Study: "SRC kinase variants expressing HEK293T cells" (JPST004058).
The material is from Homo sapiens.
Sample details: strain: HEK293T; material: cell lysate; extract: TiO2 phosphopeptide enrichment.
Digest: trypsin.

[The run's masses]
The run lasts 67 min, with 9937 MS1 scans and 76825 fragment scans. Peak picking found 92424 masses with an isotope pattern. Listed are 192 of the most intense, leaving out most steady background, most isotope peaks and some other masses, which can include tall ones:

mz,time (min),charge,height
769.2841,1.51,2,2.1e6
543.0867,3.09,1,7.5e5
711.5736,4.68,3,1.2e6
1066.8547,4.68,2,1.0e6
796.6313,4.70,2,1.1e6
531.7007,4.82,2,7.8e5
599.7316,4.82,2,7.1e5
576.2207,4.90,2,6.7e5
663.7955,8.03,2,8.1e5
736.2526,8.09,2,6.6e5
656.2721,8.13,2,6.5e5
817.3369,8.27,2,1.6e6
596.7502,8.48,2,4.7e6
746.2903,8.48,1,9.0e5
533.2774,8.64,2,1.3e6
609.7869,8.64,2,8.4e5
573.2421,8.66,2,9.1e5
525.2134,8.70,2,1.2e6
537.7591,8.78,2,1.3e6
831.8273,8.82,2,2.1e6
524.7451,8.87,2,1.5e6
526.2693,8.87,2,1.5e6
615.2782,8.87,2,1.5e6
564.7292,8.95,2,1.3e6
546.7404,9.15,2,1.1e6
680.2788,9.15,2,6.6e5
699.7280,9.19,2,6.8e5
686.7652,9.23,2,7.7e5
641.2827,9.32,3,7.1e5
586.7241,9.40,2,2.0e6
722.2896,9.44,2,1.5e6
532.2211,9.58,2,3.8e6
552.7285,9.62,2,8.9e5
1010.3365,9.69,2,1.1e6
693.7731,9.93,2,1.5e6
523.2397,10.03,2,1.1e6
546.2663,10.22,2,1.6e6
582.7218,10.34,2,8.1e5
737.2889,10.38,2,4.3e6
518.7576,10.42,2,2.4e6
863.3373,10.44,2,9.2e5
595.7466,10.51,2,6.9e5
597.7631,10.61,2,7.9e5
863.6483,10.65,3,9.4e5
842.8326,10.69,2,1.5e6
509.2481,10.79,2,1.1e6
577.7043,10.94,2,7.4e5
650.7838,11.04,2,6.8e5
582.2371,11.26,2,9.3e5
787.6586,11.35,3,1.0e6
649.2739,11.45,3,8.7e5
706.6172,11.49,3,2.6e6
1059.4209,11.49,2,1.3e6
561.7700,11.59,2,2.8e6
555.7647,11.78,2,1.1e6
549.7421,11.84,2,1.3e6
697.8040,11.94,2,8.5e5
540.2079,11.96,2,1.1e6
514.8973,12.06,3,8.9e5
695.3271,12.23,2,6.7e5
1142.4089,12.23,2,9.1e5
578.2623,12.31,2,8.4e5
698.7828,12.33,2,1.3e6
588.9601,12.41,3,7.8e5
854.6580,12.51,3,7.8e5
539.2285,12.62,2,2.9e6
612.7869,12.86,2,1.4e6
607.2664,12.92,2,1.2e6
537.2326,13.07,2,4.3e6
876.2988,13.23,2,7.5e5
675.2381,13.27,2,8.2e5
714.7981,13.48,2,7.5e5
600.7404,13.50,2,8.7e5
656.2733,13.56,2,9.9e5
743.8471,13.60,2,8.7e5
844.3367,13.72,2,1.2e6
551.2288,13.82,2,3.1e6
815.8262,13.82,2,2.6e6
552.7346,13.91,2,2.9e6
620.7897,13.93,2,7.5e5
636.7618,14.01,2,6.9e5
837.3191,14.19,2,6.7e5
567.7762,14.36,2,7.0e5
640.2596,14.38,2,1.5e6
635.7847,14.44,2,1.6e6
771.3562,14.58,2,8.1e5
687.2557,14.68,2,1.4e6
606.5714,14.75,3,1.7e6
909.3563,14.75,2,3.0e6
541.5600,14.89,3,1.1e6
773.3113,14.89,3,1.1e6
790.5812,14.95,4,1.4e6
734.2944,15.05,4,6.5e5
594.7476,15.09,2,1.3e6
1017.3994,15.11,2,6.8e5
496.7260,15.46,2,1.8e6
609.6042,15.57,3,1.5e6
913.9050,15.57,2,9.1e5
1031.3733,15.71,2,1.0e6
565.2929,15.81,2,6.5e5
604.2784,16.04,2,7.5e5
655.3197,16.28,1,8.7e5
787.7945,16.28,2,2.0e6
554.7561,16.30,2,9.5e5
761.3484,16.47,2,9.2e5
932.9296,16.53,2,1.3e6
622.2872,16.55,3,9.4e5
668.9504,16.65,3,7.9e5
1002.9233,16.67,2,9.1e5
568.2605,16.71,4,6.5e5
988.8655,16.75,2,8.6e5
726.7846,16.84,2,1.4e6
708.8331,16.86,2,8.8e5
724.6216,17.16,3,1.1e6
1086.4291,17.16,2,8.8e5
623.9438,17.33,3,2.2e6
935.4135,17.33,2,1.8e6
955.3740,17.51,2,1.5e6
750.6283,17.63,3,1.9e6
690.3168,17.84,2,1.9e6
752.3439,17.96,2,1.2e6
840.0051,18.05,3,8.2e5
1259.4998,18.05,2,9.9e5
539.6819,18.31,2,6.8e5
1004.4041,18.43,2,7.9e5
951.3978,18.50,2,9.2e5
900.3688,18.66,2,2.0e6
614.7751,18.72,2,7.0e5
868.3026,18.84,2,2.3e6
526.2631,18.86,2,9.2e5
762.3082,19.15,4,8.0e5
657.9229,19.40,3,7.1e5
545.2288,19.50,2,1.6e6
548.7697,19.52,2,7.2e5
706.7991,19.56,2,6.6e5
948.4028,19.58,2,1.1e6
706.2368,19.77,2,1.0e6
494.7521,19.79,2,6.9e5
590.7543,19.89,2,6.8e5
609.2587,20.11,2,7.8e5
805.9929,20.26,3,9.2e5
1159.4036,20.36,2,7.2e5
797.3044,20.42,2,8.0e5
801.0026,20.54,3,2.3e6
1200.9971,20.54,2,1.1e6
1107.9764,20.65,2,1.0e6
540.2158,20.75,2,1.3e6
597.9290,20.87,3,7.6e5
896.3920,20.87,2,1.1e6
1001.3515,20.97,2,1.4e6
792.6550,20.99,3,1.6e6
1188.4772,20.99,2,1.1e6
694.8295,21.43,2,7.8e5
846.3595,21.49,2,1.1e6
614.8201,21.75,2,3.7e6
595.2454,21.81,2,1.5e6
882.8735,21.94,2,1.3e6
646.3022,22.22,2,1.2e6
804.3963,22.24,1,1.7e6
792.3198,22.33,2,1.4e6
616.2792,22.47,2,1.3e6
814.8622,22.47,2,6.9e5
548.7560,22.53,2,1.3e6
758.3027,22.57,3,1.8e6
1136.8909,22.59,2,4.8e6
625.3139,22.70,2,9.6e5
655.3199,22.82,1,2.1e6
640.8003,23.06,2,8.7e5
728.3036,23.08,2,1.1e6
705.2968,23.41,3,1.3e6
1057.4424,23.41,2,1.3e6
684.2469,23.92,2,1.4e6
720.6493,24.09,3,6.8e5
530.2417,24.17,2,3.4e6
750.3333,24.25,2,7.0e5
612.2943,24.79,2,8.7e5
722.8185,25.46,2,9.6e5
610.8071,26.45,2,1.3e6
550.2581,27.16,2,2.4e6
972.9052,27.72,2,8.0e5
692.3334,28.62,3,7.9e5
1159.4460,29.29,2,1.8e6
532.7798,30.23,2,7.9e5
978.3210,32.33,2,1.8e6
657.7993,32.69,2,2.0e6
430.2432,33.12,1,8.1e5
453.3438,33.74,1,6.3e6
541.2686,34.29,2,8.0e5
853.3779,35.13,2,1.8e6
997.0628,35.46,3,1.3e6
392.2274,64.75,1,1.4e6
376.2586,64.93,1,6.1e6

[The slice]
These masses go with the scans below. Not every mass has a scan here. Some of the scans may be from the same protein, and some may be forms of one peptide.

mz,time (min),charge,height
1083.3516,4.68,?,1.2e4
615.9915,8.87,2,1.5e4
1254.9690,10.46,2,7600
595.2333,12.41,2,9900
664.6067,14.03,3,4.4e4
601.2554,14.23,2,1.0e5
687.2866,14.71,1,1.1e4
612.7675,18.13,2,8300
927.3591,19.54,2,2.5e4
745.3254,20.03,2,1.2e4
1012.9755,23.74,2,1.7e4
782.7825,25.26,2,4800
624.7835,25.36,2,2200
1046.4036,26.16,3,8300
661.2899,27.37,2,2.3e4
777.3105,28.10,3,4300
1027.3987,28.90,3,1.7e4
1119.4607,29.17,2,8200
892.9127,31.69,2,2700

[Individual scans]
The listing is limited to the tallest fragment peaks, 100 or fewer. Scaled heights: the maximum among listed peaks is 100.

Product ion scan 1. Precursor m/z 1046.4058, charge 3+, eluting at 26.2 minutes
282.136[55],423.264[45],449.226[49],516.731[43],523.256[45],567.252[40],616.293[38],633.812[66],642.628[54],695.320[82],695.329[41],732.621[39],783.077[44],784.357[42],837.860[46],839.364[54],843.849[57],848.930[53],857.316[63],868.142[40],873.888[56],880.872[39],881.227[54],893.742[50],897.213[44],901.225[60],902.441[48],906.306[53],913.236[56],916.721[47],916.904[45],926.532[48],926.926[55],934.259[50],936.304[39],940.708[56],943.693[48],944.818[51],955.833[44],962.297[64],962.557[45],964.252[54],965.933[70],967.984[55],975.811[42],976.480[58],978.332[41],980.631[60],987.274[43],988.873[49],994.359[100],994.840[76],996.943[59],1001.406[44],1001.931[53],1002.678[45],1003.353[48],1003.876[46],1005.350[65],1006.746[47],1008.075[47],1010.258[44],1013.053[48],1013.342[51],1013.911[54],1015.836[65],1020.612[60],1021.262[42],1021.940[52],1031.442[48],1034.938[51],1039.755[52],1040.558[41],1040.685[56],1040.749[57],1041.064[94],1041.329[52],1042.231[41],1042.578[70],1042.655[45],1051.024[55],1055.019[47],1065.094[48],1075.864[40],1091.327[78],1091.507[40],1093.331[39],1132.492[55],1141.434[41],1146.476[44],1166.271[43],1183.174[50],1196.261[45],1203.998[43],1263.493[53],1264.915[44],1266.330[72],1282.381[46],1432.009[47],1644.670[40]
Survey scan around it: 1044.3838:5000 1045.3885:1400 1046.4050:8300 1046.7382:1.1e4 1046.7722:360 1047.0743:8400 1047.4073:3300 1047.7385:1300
Annotated peaks: 695.320 = y13(2+) | 1091.327 = b10 | 962.297 = b9 | 873.888 = y16(2+) | 1132.492 = y10 | 1031.442 = y9 | 1432.009 = y26-NH3(2+) | 616.293 = y11(2+)
ID: GEADDEDDDEDGQDNQGTVTEGSSPAY(ph)LK
Est. probability: 65%
Could also be: GEADDEDDDEDGQDNQGTVTEGSS(ph)PAYLK (15%); GEADDEDDDEDGQDNQGTVTEGS(ph)SPAYLK (5%)
The site of the modification is ambiguous.

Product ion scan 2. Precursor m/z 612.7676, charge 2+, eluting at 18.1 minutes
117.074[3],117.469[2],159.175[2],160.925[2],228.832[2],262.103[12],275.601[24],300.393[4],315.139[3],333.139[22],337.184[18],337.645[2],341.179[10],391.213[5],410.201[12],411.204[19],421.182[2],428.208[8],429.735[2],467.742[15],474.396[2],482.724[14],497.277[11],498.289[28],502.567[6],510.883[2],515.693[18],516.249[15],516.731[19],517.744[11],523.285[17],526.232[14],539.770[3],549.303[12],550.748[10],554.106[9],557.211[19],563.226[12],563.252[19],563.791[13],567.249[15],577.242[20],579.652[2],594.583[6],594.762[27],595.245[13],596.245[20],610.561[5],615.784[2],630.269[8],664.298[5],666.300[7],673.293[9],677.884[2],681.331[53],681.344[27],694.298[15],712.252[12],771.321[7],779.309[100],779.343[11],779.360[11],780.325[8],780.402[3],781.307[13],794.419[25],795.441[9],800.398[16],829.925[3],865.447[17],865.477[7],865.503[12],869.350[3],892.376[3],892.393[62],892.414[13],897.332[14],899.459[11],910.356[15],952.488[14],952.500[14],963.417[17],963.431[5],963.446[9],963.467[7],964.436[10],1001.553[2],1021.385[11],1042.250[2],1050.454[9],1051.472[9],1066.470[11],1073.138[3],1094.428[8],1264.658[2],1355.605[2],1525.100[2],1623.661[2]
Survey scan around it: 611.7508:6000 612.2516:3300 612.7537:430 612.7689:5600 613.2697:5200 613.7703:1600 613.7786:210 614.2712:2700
Annotated peaks: 779.309 = y7 | 892.393 = y8 | 681.331 = y7-H3PO4 | 794.419 = y8-H3PO4 | 333.139 = b4 | 516.731 = y10-H2O(2+) | 865.447 = y9-H3PO4 | 952.488 = y10-H3PO4 | 262.103 = b3 | 1050.454 = y10 | 630.269 = b7-H3PO4 | 963.431 = y9
ID: SSSALDS(ph)PAGPR
Est. probability: 90%

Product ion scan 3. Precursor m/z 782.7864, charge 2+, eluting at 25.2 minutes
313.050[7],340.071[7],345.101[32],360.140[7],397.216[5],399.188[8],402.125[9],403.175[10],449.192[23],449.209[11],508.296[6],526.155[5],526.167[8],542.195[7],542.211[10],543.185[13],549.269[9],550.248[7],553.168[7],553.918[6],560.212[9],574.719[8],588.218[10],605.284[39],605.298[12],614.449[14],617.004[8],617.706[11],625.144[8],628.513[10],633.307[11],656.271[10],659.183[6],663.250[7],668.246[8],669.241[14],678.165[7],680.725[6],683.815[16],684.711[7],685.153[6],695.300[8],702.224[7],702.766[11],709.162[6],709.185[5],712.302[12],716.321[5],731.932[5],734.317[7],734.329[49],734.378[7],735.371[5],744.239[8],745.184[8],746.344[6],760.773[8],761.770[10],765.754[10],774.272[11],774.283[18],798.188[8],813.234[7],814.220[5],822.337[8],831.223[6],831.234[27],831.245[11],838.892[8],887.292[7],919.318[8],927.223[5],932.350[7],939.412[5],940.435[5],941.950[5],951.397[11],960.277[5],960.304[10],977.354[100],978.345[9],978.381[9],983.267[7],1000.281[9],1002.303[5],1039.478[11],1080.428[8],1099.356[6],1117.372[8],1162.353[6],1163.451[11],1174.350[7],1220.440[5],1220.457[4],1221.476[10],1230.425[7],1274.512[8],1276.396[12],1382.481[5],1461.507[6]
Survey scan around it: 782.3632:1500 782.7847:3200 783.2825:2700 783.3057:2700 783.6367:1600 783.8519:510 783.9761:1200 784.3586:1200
Annotated peaks: 977.354 = y7 | 734.329 = y6 | 605.284 = y5 | 345.101 = b3 | 831.234 = b6 | 449.192 = y3 | 1276.396 = b10 | 774.272 = precursor-NH3(2+) | 402.125 = b4 | 1000.281 = b8-NH3 | 668.246 = y10(2+) | 960.277 = b7 | 716.321 = y6-H2O | 1220.457 = y9
ID: NDDGWY(ph)EGVC(cam)NR
Est. probability: 99%

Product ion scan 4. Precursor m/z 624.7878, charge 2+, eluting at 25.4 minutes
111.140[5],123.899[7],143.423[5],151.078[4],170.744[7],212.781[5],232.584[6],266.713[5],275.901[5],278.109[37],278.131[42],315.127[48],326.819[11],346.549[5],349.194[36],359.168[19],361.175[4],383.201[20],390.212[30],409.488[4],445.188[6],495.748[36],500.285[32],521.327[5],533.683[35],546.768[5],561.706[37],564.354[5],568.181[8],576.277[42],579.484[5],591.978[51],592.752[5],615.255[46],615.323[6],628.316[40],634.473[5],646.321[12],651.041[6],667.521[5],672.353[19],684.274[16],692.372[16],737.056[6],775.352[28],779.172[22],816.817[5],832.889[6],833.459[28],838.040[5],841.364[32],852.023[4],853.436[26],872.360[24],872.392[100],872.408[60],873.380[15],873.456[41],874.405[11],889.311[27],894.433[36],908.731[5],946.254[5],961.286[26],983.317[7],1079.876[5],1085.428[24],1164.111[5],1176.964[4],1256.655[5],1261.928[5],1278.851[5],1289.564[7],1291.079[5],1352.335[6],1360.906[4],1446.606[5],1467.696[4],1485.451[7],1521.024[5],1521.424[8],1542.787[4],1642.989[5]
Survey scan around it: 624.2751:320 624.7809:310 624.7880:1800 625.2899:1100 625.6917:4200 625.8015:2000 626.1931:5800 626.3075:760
Annotated peaks: 872.392 = y7 | 278.109 = b2 | 349.194 = a3 | 775.352 = y6 | 1085.428 = b9-NH3 | 359.168 = b3-H2O
ID: YNVPNSAIY(ph)K
Est. probability: 85%

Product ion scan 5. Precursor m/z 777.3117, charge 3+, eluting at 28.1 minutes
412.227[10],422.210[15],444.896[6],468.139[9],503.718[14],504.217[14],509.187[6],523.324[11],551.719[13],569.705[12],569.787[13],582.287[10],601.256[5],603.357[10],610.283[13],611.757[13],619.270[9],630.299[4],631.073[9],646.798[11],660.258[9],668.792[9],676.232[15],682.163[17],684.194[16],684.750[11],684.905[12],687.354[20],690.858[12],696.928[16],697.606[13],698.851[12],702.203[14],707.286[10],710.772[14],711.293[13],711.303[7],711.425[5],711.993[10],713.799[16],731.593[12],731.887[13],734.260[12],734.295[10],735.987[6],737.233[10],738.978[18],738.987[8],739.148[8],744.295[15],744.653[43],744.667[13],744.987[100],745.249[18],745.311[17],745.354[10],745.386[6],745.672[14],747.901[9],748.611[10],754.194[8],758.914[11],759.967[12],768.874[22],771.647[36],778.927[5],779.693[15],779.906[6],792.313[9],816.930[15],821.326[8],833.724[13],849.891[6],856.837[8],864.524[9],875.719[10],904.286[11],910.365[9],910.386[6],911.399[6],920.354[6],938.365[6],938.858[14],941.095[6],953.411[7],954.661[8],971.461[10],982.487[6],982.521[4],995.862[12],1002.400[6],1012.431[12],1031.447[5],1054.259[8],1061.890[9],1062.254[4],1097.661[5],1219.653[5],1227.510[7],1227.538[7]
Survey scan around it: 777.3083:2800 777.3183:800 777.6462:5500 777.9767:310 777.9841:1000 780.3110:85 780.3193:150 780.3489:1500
Annotated peaks: 744.987 = precursor-H3PO4(3+) iso1 | 744.653 = precursor-H3PO4(3+) | 710.772 = y12(2+) | 412.227 = y4-H3PO4 | 734.295 = y6 | 619.270 = b5 | 821.326 = y7 | 1227.538 = b10-H3PO4 | 910.386 = b7 | 601.256 = b5-H2O
ID: TPEQYYQTFS(ph)PSSSHS(ph)PAR
Est. probability: 60%
Could also be: TPEQYYQTFSPS(ph)SSHS(ph)PAR (20%)
The site of the modification is ambiguous.

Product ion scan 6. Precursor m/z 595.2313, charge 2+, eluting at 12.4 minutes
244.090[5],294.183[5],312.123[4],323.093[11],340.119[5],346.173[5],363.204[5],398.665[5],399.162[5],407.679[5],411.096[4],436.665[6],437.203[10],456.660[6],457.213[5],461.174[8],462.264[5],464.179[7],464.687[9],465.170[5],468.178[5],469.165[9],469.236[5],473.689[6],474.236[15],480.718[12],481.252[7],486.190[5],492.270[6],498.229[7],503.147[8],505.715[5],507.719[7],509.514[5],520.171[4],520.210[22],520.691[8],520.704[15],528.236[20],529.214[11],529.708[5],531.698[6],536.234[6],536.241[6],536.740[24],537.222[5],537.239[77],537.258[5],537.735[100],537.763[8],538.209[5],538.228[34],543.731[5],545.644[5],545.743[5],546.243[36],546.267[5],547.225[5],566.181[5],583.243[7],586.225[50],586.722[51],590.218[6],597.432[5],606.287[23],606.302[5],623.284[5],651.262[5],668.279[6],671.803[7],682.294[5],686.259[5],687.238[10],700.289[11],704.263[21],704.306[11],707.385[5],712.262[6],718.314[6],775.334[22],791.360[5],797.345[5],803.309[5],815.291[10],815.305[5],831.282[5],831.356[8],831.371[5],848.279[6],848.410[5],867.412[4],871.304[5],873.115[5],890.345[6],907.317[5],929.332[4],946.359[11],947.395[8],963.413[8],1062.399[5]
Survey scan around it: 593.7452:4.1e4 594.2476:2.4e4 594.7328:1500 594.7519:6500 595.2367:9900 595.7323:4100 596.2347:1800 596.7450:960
Annotated peaks: 586.722 = precursor-NH3(2+) | 586.225 = precursor-H2O(2+) | 546.243 = precursor-H3PO4(2+) | 606.287 = y5-H3PO4 | 704.263 = y5 | 946.359 = y8 | 687.238 = y5-NH3 | 815.291 = y6-NH3 | 469.165 = b5-NH3 | 464.687 = y8-H2O(2+) | 963.413 = y9-H3PO4 | 461.174 = y3 | 712.262 = b7-NH3 | 436.665 = y7-NH3(2+) | 590.218 = y4 | 473.689 = y8(2+) | 340.119 = b4-H2O | 486.190 = b5 | 294.183 = y2 | 465.170 = y8-NH3(2+) | 244.090 = b2 | 791.360 = y7-H3PO4 | 468.178 = b5-H2O | 363.204 = y3-H3PO4 | 686.259 = y5-H2O | 929.332 = y8-NH3
ID: QDGGQNES(ph)FK
Est. probability: 99%

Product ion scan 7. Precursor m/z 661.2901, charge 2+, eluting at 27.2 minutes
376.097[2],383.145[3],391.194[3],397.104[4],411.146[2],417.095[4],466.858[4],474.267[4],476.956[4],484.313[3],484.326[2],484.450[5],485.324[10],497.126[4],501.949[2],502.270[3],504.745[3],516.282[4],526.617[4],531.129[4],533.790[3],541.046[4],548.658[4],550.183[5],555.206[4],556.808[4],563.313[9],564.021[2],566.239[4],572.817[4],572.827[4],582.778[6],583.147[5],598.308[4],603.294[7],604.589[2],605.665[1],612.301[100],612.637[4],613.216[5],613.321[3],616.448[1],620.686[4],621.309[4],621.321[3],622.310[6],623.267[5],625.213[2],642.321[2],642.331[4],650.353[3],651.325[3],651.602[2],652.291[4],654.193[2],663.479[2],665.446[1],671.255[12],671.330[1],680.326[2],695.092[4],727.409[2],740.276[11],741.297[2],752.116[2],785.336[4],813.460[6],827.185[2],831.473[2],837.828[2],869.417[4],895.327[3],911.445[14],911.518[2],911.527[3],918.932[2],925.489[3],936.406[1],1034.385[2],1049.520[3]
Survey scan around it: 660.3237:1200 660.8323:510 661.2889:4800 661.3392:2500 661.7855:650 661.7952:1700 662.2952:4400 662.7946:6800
Annotated peaks: 612.301 = precursor-H3PO4(2+) | 911.445 = y7 | 671.255 = b5 | 740.276 = b6-H3PO4 | 813.460 = y7-H3PO4 | 652.291 = precursor-H2O(2+) | 383.145 = a3 | 651.325 = y5 | 484.326 = y4 | 1034.385 = b8 | 411.146 = b3 | 936.406 = b8-H3PO4
ID: SRS(ph)PYS(ph)PVLR
Est. probability: 65%
Could also be: S(ph)RSPYS(ph)PVLR (25%)
The site of the modification is ambiguous.

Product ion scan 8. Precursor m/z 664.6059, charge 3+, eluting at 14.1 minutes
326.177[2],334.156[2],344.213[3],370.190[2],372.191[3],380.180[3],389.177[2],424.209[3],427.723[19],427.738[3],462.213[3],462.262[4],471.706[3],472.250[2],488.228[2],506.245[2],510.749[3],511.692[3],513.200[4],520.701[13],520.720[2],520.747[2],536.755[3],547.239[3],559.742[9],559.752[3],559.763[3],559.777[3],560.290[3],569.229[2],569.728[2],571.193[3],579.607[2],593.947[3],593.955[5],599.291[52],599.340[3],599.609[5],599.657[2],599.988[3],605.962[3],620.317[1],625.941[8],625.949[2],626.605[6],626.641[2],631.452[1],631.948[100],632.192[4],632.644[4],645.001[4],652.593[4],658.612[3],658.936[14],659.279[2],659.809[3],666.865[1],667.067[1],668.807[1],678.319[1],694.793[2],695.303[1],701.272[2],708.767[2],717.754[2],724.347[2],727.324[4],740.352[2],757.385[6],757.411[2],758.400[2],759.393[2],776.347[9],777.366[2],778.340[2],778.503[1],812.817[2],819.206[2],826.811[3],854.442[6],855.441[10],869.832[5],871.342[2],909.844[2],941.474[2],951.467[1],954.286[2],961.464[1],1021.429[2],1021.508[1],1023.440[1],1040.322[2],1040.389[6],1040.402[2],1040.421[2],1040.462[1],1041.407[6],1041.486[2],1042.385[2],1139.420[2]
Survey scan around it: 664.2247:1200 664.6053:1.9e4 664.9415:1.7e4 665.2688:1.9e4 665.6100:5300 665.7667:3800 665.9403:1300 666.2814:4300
Annotated peaks: 631.948 = precursor-H3PO4(3+) | 427.723 = y8(2+) | 658.936 = precursor-NH3(3+) | 520.701 = b10-H3PO4(2+) | 776.347 = b8-H3PO4 | 1040.389 = b10-H3PO4 | 757.385 = y7 | 854.442 = y8 | 869.832 = y16(2+) | 510.749 = y10-H3PO4(2+) | 658.612 = precursor-H2O(3+) | 559.752 = y10(2+) | 488.228 = b4-H2O | 569.728 = b11-H3PO4(2+) iso1 | 472.250 = y4 | 370.190 = y7-H2O(2+) | 326.177 = y3-NH3 | 740.352 = y7-NH3 | 694.793 = y14-H3PO4(2+) | 909.844 = y17-NH3(2+) | 569.229 = b11-H3PO4(2+) | 506.245 = b4 | 1021.429 = y9
ID: RPDHSGGS(ph)PS(ph)PPTSEPAR
Est. probability: 65%
Could also be: RPDHS(ph)GGSPS(ph)PPTSEPAR (15%)
The site of the modification is ambiguous.

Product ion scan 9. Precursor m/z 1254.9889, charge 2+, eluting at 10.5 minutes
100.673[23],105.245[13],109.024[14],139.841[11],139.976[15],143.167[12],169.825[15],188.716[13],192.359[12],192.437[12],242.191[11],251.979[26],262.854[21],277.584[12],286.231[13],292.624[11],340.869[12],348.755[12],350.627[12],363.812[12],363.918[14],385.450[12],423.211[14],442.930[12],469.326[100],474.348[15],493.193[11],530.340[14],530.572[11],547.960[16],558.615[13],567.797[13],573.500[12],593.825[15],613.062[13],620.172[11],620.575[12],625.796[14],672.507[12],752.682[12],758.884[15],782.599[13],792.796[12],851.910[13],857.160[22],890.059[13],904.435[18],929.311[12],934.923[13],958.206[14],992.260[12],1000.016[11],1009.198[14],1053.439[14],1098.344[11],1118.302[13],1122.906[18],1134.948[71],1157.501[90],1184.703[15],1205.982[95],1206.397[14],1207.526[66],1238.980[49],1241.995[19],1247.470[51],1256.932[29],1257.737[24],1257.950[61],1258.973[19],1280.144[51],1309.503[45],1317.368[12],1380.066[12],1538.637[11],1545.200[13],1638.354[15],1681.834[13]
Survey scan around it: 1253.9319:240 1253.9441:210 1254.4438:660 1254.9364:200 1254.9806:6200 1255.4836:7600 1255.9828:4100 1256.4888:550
Annotated peaks: -
ID: no peptide assigned

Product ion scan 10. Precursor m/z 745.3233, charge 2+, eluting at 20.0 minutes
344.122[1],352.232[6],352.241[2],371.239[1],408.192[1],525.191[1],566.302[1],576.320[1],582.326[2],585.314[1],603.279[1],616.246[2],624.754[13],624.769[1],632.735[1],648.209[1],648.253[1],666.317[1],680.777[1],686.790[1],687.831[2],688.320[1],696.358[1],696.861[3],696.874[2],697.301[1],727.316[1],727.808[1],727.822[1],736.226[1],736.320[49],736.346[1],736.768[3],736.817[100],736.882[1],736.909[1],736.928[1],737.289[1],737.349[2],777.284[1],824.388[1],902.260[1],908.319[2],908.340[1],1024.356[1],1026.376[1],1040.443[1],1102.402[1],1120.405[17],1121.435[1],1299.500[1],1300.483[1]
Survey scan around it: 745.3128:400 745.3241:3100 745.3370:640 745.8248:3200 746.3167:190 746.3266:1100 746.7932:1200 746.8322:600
Annotated peaks: 736.817 = precursor-NH3(2+) | 736.320 = precursor-H2O(2+) | 1120.405 = y8 | 624.754 = y9(2+) | 352.232 = b3-H2O | 616.246 = y9-NH3(2+) | 908.319 = y6 | 582.326 = b5 | 777.284 = y5 | 1102.402 = y8-H2O
ID: QIKPDMETY(ph)ER
Est. probability: 90%

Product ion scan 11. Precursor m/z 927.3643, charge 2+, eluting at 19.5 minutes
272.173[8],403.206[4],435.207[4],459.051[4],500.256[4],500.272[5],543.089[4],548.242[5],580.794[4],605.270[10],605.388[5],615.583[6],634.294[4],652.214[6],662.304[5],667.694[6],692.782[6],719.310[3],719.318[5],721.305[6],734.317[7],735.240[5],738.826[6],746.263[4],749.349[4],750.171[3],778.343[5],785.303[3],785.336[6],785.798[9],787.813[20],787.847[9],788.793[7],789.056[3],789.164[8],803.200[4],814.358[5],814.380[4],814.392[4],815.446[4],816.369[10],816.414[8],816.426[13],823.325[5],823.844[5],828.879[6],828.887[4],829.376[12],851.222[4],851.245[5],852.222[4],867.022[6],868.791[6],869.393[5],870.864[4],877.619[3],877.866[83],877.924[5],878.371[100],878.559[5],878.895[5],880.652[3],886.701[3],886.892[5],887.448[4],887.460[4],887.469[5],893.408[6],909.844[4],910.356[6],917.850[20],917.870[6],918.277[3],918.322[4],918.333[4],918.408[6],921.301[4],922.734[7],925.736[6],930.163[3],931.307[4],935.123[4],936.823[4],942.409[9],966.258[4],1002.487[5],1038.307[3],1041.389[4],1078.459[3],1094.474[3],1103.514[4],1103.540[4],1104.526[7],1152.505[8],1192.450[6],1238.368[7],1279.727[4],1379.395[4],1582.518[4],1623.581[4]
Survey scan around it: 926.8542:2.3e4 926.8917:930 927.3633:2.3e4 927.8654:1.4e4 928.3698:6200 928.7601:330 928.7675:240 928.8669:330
Annotated peaks: 878.371 = precursor-H3PO4(2+) | 787.813 = y19(2+) | 605.270 = b8 | 942.409 = b13-H3PO4 | 738.826 = y19-H3PO4(2+) | 1192.450 = y13 | 548.242 = b7 | 814.358 = y9 | 823.325 = y20(2+) | 403.206 = y5 | 500.256 = y6 | 1094.474 = y13-H3PO4 | 719.310 = b10
ID: (pyro)-QPAPGGGGGGGPS(ph)PC(cam)GPGGGGR
Est. probability: 90%

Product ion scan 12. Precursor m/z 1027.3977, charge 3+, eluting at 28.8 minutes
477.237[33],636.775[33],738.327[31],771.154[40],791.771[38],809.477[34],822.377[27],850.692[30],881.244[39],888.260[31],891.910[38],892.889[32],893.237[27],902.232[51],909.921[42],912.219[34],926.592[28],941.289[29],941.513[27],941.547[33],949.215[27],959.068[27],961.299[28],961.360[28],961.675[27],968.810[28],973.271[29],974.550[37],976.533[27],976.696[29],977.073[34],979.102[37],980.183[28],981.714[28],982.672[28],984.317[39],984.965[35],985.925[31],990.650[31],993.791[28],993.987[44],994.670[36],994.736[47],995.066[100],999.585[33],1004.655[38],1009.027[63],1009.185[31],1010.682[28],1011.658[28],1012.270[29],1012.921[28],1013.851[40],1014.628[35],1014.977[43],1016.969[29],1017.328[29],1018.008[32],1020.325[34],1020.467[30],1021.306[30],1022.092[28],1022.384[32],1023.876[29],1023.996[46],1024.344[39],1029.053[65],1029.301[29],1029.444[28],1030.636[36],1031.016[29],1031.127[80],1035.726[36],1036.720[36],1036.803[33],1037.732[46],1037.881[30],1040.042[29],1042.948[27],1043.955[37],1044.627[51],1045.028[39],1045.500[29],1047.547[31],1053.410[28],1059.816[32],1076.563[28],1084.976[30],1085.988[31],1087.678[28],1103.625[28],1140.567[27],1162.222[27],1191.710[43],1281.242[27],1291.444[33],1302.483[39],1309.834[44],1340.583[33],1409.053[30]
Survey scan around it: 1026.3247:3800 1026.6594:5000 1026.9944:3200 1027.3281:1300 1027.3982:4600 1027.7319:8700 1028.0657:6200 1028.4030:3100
Annotated peaks: 995.066 = precursor-H3PO4(3+) iso1 | 994.736 = precursor-H3PO4(3+) | 1302.483 = y22(2+) | 984.317 = y17-NH3(2+) | 477.237 = b4 | 1291.444 = b21(2+) | 822.377 = b7-NH3
ID: VVDYSQFQESDDADEDY(ph)GRDS(ph)GPPTK
Est. probability: 25%
Could also be: VVDYSQFQESDDADEDYGRDS(ph)GPPT(ph)K (10%); VVDYSQFQESDDADEDY(ph)GRDSGPPT(ph)K (10%)
The site of the modification is ambiguous.

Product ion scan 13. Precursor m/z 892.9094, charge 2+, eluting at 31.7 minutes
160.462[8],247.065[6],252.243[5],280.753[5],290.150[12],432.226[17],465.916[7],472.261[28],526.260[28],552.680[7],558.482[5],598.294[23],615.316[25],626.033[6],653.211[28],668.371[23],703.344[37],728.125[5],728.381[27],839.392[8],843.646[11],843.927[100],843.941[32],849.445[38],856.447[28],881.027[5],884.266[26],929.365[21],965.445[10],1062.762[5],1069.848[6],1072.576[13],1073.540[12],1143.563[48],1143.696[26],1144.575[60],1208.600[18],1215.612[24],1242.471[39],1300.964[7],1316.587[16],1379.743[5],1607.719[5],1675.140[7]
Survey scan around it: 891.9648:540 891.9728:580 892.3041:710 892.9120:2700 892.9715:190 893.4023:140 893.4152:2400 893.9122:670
Annotated peaks: 843.927 = precursor-H3PO4(2+) | 1144.575 = y11 iso1 | 1143.563 = y11 | 856.447 = y8 | 615.316 = b6-H3PO4 | 668.371 = y6 | 929.365 = b8
ID: YS(ph)PTLASETSPVPEAR
Est. probability: 75%
Could also be: YSPT(ph)LASETSPVPEAR (15%)
The site of the modification is ambiguous.

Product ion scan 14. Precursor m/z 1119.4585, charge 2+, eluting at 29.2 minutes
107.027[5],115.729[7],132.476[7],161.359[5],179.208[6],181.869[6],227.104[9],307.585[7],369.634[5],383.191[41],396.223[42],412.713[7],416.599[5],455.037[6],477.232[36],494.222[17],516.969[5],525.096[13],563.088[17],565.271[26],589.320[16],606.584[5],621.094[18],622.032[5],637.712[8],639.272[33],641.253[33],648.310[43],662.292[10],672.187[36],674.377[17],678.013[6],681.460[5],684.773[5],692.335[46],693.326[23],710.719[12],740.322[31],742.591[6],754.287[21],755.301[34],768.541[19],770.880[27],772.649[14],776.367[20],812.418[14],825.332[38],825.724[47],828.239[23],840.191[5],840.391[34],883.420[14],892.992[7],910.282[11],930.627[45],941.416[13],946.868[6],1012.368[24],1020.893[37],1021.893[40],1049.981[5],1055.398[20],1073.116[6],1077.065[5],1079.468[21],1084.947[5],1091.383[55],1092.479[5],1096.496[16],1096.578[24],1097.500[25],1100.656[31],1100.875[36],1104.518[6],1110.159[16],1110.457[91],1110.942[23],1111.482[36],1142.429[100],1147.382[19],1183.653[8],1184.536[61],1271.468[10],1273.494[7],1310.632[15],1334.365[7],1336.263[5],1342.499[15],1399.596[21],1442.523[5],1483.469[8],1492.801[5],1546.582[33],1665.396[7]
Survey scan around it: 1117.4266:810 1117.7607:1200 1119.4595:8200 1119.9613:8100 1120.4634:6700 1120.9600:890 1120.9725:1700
Annotated peaks: 1142.429 = y10 | 1110.457 = precursor-H2O(2+) | 692.335 = b6 | 825.332 = y7 | 477.232 = b4 | 639.272 = y5 | 1546.582 = y13 | 1110.942 = precursor-NH3(2+) | 754.287 = y6 | 1079.468 = b9-NH3 | 1055.398 = y9 | 1096.496 = b9 | 1271.468 = y11
ID: VVDYSQFQESDDADEDYGR
Est. probability: 90%

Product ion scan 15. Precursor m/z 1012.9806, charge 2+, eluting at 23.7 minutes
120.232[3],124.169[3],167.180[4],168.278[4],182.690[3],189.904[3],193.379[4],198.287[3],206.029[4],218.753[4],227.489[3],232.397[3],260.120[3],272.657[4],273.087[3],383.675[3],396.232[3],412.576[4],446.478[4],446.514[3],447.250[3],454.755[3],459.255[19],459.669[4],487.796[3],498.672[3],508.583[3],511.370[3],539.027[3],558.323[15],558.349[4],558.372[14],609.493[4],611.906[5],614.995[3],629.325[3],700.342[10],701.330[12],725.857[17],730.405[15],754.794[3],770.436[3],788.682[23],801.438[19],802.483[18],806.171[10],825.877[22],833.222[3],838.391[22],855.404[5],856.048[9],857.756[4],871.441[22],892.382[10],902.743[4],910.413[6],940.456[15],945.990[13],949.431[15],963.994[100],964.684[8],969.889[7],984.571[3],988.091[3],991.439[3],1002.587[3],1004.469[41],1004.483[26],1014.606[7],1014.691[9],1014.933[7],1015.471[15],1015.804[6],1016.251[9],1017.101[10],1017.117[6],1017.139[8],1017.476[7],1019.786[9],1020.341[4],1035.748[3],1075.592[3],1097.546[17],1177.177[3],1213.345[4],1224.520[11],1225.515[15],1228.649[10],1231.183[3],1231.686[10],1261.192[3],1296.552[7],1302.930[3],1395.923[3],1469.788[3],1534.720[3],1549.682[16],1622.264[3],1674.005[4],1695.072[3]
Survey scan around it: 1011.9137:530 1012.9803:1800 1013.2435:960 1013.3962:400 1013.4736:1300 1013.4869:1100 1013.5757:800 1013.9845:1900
Annotated peaks: 963.994 = precursor-H3PO4(2+) | 1004.469 = precursor-NH3(2+) | 801.438 = y8 | 459.255 = y4 | 1097.546 = y11-H2O | 1549.682 = b15-NH3 | 730.405 = y7 | 1225.515 = b11 iso1 | 558.323 = y5 | 1224.520 = b11 | 1228.649 = y12 | 892.382 = b8-H2O | 855.404 = y16(2+)
ID: VSES(ph)EGKLEGQATAVTPNK
Est. probability: 80%
Could also be: VS(ph)ESEGKLEGQATAVTPNK (5%)
The site of the modification is ambiguous.

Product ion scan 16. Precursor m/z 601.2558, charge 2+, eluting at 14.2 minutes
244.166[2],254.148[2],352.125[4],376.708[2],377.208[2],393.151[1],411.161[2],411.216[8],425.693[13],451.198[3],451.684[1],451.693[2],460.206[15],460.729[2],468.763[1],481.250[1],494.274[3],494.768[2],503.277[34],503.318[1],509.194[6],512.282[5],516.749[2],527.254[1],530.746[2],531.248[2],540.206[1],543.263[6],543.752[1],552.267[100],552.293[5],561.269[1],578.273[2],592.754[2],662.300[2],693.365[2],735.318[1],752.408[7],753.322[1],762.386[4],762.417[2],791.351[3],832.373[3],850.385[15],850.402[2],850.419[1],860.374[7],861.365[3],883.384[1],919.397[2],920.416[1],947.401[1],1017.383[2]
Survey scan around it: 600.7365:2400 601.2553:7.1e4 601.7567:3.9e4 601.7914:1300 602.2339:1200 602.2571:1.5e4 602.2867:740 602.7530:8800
Annotated peaks: 552.267 = precursor-H3PO4(2+) | 850.385 = y7 | 460.206 = y8-H3PO4(2+) | 425.693 = y7(2+) | 752.408 = y7-H3PO4 | 860.374 = b8-H3PO4 | 509.194 = y8(2+) | 352.125 = b3 | 832.373 = y7-H2O | 791.351 = b7 | 662.300 = b6 | 1017.383 = y8 | 516.749 = y9-H3PO4(2+) | 411.161 = y3 | 244.166 = y2 | 254.148 = b3-H3PO4 | 693.365 = b7-H3PO4 | 376.708 = y7-H3PO4(2+) | 919.397 = y8-H3PO4 | 735.318 = y6-H2O | 753.322 = y6 | 393.151 = y3-H2O | 540.206 = y4
ID: ALS(ph)PGRES(ph)PK
Est. probability: 99%

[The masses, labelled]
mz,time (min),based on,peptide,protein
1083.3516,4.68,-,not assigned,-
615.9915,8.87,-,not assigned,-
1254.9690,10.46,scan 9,not assigned,-
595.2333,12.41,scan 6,QDGGQNES(ph)FK,DDX46
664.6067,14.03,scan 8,RPDHSGGS(ph)PS(ph)PPTSEPAR (site uncertain),SNIP1
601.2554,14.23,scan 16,ALS(ph)PGRES(ph)PK,TBX2
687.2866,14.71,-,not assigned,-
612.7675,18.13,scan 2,SSSALDS(ph)PAGPR,CEP131
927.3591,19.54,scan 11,(pyro)-QPAPGGGGGGGPS(ph)PC(cam)GPGGGGR,YTHDC2
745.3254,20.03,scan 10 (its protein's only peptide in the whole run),QIKPDMETY(ph)ER,SYF2 (rests on one peptide)
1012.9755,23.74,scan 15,VSES(ph)EGKLEGQATAVTPNK (site uncertain),OSBPL11
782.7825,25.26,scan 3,NDDGWY(ph)EGVC(cam)NR,ABI1
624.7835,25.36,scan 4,YNVPNSAIY(ph)K,PBRM1
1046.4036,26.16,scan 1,GEADDEDDDEDGQDNQGTVTEGSSPAY(ph)LK (site uncertain),PBRM1
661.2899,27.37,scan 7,SRS(ph)PYS(ph)PVLR (site uncertain),CDK13
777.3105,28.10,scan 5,TPEQYYQTFS(ph)PSSSHS(ph)PAR (uncertain),"RAI1, if the peptide is right"
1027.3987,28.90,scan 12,VVDYSQFQESDDADEDY(ph)GRDS(ph)GPPTK (only a guess),"NUCKS1, if the peptide is right"
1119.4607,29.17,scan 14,VVDYSQFQESDDADEDYGR,NUCKS1
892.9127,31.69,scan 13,YS(ph)PTLASETSPVPEAR (site uncertain),TIAM2

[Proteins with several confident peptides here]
- Scans 1 and 4: 2 peptides of Protein polybromo-1 (PBRM1, Q86U86). These scans cover residues 155-183 and 462-471 of its 1689 residues.